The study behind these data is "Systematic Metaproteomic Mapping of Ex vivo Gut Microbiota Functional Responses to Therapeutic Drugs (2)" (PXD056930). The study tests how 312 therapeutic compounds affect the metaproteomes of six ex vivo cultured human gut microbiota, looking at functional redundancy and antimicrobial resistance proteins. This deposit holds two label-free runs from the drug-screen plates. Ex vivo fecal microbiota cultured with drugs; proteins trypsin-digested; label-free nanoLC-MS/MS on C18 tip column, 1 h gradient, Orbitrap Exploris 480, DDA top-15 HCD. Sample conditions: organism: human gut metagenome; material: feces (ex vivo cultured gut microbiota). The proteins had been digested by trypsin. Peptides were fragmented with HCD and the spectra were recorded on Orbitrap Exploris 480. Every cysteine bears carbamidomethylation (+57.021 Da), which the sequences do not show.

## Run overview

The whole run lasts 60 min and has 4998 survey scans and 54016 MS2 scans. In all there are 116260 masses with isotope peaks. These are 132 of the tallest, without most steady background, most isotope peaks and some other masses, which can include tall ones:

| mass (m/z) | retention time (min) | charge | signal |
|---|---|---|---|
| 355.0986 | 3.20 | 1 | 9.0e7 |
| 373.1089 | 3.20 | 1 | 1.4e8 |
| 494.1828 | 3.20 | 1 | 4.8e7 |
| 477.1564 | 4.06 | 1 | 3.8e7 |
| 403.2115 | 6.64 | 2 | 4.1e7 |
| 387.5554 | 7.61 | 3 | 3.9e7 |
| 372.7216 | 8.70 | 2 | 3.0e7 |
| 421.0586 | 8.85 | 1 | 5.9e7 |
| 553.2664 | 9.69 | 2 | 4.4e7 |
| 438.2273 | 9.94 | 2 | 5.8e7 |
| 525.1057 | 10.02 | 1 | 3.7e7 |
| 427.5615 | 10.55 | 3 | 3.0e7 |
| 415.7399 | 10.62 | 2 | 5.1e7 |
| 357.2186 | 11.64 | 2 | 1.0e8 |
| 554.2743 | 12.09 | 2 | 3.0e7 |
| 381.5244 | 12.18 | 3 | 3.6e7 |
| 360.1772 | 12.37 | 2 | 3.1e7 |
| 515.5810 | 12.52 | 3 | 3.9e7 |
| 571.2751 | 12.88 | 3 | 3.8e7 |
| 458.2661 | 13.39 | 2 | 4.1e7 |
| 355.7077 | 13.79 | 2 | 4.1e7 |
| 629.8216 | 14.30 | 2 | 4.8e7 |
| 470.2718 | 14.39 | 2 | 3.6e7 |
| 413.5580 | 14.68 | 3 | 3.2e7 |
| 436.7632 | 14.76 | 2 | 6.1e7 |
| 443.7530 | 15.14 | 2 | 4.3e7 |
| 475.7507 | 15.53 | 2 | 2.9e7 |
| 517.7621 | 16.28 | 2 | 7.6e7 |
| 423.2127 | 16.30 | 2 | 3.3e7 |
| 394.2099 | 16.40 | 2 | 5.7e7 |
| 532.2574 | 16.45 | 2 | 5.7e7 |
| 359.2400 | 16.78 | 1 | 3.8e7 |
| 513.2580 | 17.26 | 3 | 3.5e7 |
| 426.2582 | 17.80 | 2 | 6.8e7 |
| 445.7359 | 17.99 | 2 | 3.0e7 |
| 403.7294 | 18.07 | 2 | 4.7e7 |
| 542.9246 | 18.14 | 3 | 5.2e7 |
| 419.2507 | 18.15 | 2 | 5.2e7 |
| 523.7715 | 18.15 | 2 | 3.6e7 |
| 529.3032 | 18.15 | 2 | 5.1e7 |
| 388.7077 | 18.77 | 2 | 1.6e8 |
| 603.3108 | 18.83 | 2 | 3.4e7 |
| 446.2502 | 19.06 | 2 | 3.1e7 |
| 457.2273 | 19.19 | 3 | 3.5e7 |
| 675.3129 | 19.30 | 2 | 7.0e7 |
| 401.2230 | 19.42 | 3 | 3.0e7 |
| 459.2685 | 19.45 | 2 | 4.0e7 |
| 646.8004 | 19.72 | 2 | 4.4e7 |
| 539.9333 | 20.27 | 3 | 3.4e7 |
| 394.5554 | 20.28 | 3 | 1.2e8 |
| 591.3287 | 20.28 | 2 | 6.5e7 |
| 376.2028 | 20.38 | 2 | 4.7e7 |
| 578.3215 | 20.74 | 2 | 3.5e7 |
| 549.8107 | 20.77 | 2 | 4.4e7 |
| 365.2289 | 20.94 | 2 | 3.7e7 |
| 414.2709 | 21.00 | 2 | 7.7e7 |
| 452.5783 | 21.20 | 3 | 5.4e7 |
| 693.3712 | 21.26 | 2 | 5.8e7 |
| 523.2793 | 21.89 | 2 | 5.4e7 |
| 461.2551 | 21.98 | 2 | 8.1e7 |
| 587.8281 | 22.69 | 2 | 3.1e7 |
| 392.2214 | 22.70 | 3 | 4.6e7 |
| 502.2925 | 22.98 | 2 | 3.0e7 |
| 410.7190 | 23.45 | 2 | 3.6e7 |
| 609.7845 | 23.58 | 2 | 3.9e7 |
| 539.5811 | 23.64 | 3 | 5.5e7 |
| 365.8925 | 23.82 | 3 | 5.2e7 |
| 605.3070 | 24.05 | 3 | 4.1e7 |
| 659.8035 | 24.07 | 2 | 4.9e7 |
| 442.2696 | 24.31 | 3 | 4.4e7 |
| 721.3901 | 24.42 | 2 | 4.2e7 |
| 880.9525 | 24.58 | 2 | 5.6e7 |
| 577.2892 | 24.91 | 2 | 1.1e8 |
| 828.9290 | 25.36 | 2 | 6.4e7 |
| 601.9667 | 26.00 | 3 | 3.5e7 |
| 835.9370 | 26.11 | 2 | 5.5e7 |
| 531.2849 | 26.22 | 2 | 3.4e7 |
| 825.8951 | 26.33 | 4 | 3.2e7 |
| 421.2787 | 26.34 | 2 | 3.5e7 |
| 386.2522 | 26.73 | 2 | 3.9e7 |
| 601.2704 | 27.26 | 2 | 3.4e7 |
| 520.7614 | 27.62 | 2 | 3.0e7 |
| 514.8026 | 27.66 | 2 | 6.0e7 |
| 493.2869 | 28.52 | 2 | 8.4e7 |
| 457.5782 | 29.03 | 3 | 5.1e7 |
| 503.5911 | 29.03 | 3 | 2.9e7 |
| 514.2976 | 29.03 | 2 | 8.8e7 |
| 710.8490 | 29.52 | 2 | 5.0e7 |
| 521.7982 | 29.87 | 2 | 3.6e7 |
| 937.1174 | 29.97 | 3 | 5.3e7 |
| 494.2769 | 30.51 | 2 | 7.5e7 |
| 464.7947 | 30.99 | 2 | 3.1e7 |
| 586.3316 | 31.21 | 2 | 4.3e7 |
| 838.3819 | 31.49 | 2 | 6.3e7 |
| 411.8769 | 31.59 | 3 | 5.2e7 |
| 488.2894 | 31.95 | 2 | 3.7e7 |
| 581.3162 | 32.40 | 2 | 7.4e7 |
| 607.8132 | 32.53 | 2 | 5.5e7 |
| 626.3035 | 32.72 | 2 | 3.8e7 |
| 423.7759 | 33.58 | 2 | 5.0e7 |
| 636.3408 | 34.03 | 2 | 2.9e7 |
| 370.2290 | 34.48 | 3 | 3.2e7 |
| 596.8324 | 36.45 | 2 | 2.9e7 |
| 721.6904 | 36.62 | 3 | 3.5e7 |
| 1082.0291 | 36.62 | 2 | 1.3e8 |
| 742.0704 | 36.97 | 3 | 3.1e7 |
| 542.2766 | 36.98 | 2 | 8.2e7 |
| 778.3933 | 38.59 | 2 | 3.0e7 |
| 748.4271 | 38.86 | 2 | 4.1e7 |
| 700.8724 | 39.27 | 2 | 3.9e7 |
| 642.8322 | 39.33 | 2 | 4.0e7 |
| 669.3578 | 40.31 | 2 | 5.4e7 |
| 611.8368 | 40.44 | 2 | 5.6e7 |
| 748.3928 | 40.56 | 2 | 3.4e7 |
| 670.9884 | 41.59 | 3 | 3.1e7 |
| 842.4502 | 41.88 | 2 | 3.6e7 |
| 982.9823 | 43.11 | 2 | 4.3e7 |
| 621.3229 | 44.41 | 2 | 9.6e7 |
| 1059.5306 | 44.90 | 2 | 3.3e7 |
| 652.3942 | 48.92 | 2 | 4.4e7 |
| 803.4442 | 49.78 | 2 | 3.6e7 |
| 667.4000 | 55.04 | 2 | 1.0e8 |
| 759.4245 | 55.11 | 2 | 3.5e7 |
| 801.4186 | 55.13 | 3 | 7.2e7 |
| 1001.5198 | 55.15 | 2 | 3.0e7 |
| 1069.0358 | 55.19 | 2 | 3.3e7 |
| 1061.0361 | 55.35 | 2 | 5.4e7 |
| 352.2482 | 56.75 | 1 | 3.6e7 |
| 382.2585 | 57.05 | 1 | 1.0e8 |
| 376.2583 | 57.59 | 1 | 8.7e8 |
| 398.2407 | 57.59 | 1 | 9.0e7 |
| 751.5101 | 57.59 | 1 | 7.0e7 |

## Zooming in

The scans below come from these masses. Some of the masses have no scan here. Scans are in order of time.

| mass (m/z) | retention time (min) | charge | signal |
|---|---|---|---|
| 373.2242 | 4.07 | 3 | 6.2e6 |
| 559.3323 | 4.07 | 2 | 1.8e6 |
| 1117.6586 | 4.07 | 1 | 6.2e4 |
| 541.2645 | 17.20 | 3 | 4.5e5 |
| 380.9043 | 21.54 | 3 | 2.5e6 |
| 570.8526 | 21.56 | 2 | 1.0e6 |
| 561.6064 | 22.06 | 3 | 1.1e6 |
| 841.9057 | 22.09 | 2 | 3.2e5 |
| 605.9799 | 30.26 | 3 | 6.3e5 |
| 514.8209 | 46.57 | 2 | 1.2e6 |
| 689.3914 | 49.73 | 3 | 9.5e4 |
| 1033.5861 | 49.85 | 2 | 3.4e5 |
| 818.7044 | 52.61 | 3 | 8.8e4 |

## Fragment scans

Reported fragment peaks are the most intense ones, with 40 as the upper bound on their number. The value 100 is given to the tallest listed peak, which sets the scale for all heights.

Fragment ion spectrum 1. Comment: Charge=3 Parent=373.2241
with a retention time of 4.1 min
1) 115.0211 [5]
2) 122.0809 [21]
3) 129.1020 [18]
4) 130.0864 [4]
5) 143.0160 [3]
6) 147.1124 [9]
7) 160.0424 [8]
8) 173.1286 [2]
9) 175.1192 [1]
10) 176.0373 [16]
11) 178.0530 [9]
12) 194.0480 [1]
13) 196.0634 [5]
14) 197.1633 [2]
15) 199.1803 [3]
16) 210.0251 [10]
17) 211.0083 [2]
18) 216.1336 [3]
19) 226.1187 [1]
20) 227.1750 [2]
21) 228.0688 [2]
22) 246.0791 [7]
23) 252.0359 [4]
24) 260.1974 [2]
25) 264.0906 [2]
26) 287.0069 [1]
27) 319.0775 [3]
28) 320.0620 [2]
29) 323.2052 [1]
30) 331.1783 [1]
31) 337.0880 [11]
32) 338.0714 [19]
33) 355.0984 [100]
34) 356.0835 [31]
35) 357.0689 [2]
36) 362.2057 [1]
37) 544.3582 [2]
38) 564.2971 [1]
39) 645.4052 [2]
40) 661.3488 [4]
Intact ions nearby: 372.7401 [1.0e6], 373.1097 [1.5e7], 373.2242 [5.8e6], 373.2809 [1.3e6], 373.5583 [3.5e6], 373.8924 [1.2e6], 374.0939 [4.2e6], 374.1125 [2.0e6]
Interpretation: KISKPTTTNK - fairly high
Peak assignments: 147.1124 = y1 | 362.2057 = y3 | 564.2971 = y5 | 661.3488 = y6 | 331.1783 = y6(2+) | 129.1020 = y1-H2O | 130.0864 = y1-NH3

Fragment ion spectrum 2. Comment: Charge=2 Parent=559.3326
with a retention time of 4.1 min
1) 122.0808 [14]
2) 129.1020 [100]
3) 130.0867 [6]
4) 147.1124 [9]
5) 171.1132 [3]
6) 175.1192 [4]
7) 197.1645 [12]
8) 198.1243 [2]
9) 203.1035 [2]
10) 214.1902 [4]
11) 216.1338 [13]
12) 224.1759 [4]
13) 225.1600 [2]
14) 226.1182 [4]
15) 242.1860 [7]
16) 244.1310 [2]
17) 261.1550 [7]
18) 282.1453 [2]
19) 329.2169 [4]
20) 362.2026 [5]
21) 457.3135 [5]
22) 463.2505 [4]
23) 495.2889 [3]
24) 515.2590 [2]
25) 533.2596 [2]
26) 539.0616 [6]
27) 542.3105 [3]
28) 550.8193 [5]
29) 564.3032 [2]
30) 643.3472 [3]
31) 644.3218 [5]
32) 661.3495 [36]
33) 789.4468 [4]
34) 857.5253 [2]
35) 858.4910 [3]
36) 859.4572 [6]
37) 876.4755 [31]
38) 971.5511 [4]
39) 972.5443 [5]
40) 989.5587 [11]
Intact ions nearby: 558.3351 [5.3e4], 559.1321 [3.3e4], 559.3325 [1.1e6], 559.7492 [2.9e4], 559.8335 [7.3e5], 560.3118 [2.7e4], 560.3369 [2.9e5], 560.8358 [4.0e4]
The same neutral mass as scan 1, at another charge and at about the same time. Shared peaks include scan 1's y1, y3, y5 and y6.
Interpretation: KISKPTTTNK - high
Peak assignments: 147.1124 = y1 | 261.1550 = y2 | 362.2026 = y3 | 463.2505 = y4 | 564.3032 = y5 | 661.3495 = y6 | 789.4468 = y7 | 876.4755 = y8 | 989.5587 = y9 | 495.2889 = y9(2+) | 242.1860 = b2 | 329.2169 = b3 | 457.3135 = b4 | 971.5511 = b9 | 129.1020 = y1-H2O | 130.0867 = y1-NH3 | 244.1310 = y2-NH3 | 643.3472 = y6-H2O | 644.3218 = y6-NH3 | 859.4572 = y8-NH3 | 972.5443 = y9-NH3 | 224.1759 = b2-H2O | 225.1600 = b2-NH3 | 214.1902 = a2 | 550.8193 = p-NH3(2+) | 198.1243 = internal-SK-H2O | 203.1035 = internal-TT | 216.1338 = internal-SK

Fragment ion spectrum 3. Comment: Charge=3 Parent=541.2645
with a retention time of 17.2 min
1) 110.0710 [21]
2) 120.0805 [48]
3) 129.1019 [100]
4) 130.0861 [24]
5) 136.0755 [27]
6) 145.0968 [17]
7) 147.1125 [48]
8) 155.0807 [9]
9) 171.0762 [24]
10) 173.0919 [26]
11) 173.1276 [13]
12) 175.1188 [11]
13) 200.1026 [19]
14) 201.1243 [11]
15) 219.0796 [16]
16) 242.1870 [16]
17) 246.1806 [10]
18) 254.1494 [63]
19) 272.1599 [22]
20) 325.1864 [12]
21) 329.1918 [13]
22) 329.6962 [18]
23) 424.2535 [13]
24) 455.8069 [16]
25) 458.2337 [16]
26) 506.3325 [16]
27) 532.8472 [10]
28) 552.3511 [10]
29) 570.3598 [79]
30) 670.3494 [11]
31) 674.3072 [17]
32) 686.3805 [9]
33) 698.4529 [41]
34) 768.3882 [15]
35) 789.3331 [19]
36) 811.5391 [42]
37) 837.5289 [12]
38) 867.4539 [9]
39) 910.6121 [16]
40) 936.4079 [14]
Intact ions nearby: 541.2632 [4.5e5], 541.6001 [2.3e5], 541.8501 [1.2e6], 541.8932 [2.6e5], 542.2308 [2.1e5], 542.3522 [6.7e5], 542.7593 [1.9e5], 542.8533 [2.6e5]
Interpretation: GKKGDTVFDTDEGPR - fairly high
Peak assignments: 175.1188 = y1 | 329.1918 = y3 | 458.2337 = y4 | 674.3072 = y6 | 789.3331 = y7 | 936.4079 = y8 | 686.3805 = b7 | 120.0805 = immonium F

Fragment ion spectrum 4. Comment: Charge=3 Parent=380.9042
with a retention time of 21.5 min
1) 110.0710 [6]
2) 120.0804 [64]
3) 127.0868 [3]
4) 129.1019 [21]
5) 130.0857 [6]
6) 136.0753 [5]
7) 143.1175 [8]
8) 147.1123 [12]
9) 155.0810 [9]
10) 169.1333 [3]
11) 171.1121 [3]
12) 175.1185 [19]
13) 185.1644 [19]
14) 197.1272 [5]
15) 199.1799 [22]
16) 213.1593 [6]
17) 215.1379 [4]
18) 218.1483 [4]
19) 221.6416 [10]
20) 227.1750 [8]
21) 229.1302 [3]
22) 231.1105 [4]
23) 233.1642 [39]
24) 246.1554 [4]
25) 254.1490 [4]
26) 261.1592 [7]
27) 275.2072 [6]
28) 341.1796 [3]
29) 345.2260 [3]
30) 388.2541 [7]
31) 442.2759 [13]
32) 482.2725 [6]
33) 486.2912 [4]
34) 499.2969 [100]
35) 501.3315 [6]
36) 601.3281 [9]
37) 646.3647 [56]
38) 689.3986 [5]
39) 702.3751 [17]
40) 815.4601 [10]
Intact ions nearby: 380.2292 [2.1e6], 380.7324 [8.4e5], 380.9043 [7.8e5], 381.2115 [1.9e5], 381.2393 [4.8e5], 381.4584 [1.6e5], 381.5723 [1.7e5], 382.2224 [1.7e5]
Interpretation: VLILTGGPDKK - high
Peak assignments: 147.1123 = y1 | 275.2072 = y2 | 601.3281 = y6 | 702.3751 = y7 | 815.4601 = y8 | 213.1593 = b2 | 129.1019 = y1-H2O | 130.0857 = y1-NH3 | 185.1644 = a2

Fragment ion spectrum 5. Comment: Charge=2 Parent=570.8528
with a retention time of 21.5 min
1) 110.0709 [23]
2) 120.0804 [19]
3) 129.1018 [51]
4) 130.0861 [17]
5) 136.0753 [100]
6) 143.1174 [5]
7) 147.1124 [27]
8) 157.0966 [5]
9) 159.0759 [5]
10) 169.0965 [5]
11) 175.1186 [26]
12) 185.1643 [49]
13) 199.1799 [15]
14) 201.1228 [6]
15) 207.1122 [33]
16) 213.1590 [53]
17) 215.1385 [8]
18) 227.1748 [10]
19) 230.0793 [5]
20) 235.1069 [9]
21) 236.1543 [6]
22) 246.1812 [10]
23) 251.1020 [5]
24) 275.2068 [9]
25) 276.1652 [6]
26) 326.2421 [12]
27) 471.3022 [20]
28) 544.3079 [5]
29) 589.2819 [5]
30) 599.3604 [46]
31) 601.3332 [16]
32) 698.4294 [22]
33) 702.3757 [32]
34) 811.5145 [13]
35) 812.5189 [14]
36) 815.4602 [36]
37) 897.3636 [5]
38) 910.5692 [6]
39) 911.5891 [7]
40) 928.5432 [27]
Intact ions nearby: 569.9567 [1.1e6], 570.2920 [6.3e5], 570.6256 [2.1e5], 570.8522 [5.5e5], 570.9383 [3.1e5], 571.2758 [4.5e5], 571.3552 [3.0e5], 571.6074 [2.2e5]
Same neutral mass as scan 4, in a different charge state and at about the same time. Shared peaks include scan 4's b2, y1, y2, y6, y7 and y8.
Interpretation: VLILTGGPDKK - high
Peak assignments: 147.1124 = y1 | 275.2068 = y2 | 544.3079 = y5 | 601.3332 = y6 | 702.3757 = y7 | 815.4602 = y8 | 928.5432 = y9 | 213.1590 = b2 | 326.2421 = b3 | 129.1018 = y1-H2O | 130.0861 = y1-NH3 | 185.1643 = a2

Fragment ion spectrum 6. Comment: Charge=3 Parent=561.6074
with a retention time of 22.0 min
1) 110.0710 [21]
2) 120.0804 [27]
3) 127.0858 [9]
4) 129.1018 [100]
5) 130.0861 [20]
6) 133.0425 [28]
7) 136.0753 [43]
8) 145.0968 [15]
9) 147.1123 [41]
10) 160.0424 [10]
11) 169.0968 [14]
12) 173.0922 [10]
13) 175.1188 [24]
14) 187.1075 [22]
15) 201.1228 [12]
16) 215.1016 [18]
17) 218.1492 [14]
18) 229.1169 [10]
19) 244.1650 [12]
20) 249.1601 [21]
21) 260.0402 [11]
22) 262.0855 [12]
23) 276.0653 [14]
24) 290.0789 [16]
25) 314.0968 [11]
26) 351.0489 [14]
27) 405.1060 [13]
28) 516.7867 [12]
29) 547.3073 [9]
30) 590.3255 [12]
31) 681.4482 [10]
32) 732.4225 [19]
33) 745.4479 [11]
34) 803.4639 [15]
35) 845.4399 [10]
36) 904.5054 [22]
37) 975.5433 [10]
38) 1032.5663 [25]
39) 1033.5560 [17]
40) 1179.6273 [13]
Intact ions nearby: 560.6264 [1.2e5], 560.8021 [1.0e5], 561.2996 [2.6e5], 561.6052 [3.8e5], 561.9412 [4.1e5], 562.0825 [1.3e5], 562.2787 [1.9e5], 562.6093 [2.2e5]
Interpretation: VDCEFGATAGKTDLAK - high
Peak assignments: 147.1123 = y1 | 218.1492 = y2 | 547.3073 = y5 | 732.4225 = y7 | 803.4639 = y8 | 904.5054 = y9 | 975.5433 = y10 | 1032.5663 = y11 | 516.7867 = y11(2+) | 1179.6273 = y12 | 590.3255 = y12(2+) | 215.1016 = b2 | 129.1018 = y1-H2O | 130.0861 = y1-NH3 | 201.1228 = y2-NH3 | 187.1075 = a2 | 405.1060 = internal-DCE | 120.0804 = immonium F | 133.0425 = immonium C(cam)

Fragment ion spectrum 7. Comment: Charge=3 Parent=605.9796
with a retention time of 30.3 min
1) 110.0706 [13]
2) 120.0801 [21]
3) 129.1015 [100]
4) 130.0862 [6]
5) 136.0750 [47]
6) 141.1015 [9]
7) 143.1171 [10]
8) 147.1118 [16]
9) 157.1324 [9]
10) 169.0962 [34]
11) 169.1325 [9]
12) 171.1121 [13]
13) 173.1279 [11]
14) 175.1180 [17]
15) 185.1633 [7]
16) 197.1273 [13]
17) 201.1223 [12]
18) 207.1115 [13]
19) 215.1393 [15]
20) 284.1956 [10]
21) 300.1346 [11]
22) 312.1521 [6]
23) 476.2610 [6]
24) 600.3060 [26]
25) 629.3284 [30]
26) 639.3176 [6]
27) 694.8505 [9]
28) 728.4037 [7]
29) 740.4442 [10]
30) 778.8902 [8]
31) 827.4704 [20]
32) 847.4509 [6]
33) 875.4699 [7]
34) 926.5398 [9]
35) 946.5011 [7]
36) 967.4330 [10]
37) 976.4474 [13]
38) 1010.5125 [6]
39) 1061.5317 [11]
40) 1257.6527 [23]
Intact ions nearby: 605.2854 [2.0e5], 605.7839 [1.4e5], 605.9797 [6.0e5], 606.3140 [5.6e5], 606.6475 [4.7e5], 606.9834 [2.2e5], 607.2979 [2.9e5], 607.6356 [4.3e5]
Interpretation: KMPAMPVDAFKPQAER - high
Peak assignments: 175.1180 = y1 | 600.3060 = y5 | 728.4037 = y6 | 875.4699 = y7 | 946.5011 = y8 | 1061.5317 = y9 | 1257.6527 = y11 | 629.3284 = y11(2+) | 694.8505 = y12(2+) | 778.8902 = y14(2+) | 300.1346 = internal-MPA | 312.1521 = internal-PVD | 120.0801 = immonium F

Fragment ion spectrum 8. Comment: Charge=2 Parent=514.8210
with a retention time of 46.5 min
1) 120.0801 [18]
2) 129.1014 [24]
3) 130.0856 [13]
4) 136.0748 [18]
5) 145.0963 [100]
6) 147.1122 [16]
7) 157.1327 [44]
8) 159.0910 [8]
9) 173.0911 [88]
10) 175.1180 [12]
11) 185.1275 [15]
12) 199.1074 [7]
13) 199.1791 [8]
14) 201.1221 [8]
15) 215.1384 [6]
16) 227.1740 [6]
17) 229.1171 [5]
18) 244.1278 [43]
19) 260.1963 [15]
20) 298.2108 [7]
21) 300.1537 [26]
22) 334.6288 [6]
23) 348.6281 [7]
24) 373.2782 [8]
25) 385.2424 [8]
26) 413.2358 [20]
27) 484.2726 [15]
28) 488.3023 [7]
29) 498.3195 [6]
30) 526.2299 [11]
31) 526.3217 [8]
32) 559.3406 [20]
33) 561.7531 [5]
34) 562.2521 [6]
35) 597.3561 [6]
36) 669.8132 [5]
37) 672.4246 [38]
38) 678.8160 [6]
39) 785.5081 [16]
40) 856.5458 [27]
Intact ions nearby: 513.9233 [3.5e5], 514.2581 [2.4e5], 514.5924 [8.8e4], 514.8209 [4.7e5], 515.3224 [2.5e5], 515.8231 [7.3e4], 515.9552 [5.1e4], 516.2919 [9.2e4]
Interpretation: TAAILAN(deam)ILK - high
Peak assignments: 147.1122 = y1 | 260.1963 = y2 | 373.2782 = y3 | 488.3023 = y4 | 559.3406 = y5 | 672.4246 = y6 | 785.5081 = y7 | 856.5458 = y8 | 173.0911 = b2 | 244.1278 = b3 | 129.1014 = y1-H2O | 130.0856 = y1-NH3 | 145.0963 = a2 | 157.1327 = internal-AI-CO | 185.1275 = internal-AI | 199.1791 = internal-IL-CO | 201.1221 = internal-N(deam)I-CO | 227.1740 = internal-IL | 229.1171 = internal-N(deam)I | 298.2108 = internal-AIL | 300.1537 = internal-LAN(deam) | 413.2358 = internal-ILAN(deam)

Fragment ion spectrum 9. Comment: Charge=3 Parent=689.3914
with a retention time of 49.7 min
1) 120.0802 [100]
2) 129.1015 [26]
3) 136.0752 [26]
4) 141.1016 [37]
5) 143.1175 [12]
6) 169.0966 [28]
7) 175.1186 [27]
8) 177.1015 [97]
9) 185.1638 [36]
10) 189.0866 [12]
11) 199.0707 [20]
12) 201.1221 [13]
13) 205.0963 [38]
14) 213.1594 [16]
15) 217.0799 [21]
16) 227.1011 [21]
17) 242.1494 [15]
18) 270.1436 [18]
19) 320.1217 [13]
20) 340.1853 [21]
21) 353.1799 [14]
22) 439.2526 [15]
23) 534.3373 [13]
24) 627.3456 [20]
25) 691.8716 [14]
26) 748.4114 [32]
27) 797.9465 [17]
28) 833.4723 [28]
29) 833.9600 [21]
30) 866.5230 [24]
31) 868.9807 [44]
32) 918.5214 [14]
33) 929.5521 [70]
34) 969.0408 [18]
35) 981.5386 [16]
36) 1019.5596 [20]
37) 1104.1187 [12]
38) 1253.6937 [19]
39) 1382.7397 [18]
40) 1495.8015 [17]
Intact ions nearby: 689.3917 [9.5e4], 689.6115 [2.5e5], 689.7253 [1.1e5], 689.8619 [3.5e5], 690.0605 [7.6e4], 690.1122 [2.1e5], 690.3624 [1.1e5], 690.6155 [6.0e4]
Interpretation: LVPELVTQQEPGQLFVIR - fairly high
Peak assignments: 175.1186 = y1 | 534.3373 = y4 | 929.5521 = y8 | 213.1594 = b2 | 439.2526 = b4 | 185.1638 = a2 | 340.1853 = internal-PEL | 120.0802 = immonium F
Probable co-eluting peptide: GFDTEPATTVAAVLESGKDHQIVTLR [z=4] - 205.0963 = b2 | 320.1217 = b3 | 981.5386 = y8 | 1253.6937 = y11 | 1382.7397 = y12

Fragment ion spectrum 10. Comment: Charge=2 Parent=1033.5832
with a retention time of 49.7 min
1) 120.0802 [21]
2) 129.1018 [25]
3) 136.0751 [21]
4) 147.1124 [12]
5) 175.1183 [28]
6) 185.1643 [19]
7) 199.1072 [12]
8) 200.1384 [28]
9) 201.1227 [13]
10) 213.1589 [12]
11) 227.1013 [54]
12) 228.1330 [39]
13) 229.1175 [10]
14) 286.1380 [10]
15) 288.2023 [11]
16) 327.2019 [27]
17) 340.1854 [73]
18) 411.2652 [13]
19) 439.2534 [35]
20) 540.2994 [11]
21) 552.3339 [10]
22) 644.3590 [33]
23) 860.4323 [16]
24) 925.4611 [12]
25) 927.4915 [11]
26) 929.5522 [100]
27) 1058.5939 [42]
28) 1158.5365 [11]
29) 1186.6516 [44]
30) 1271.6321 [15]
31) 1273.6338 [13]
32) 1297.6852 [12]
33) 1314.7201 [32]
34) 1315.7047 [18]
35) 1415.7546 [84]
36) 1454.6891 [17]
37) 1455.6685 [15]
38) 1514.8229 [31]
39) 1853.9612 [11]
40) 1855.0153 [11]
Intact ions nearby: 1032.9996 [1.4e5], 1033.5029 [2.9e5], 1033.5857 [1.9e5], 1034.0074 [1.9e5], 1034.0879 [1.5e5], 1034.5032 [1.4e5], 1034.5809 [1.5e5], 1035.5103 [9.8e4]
Same neutral mass as scan 9, at another charge and at about the same time. The peaks in common include scan 9's b2, b4, y1 and y8.
Interpretation: LVPELVTQQEPGQLFVIR - high
Peak assignments: 175.1183 = y1 | 288.2023 = y2 | 929.5522 = y8 | 1058.5939 = y9 | 1186.6516 = y10 | 1314.7201 = y11 | 1415.7546 = y12 | 1514.8229 = y13 | 213.1589 = b2 | 439.2534 = b4 | 552.3339 = b5 | 1297.6852 = y11-NH3 | 185.1643 = a2 | 199.1072 = internal-PE-CO | 201.1227 = internal-VT | 227.1013 = internal-PE | 340.1854 = internal-PEL | 540.2994 = internal-PELVT | 120.0802 = immonium F

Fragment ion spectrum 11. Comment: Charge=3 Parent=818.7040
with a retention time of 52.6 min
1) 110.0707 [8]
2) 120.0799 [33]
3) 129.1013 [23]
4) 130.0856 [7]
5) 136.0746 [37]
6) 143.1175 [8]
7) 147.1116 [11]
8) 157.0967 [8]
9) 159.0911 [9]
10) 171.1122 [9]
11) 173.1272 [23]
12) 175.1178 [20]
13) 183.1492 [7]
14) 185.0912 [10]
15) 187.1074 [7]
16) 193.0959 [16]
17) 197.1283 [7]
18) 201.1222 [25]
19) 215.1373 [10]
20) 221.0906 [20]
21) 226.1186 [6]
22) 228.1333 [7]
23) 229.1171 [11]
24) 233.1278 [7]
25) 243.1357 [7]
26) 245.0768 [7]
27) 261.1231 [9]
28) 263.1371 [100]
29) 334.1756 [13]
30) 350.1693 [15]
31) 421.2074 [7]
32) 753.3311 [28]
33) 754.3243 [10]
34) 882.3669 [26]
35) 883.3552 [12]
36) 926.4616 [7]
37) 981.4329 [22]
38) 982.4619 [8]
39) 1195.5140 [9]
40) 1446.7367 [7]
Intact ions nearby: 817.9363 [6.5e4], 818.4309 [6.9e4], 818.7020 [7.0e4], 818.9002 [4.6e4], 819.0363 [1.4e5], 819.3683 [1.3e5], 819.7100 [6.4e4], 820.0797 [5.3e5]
Interpretation: TVEDGTGLEDELDVVEGMQFDR - low
Peak assignments: 175.1178 = y1 | 753.3311 = y6 | 882.3669 = y7 | 981.4329 = y8 | 201.1222 = b2 | 173.1272 = a2 | 120.0799 = immonium F

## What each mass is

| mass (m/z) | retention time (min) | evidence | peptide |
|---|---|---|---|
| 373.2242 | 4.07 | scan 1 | KISKPTTTNK |
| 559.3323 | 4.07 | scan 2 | KISKPTTTNK |
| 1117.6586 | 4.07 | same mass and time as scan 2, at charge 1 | KISKPTTTNK |
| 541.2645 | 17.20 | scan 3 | GKKGDTVFDTDEGPR |
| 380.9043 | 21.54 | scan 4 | VLILTGGPDKK |
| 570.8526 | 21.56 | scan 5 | VLILTGGPDKK |
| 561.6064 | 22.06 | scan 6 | VDCEFGATAGKTDLAK |
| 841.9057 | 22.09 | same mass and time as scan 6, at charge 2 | VDCEFGATAGKTDLAK |
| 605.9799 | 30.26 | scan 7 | KMPAMPVDAFKPQAER |
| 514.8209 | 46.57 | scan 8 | TAAILAN(deam)ILK |
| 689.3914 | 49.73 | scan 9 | LVPELVTQQEPGQLFVIR |
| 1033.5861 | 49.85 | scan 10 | LVPELVTQQEPGQLFVIR |
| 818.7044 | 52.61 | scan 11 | TVEDGTGLEDELDVVEGMQFDR (uncertain) |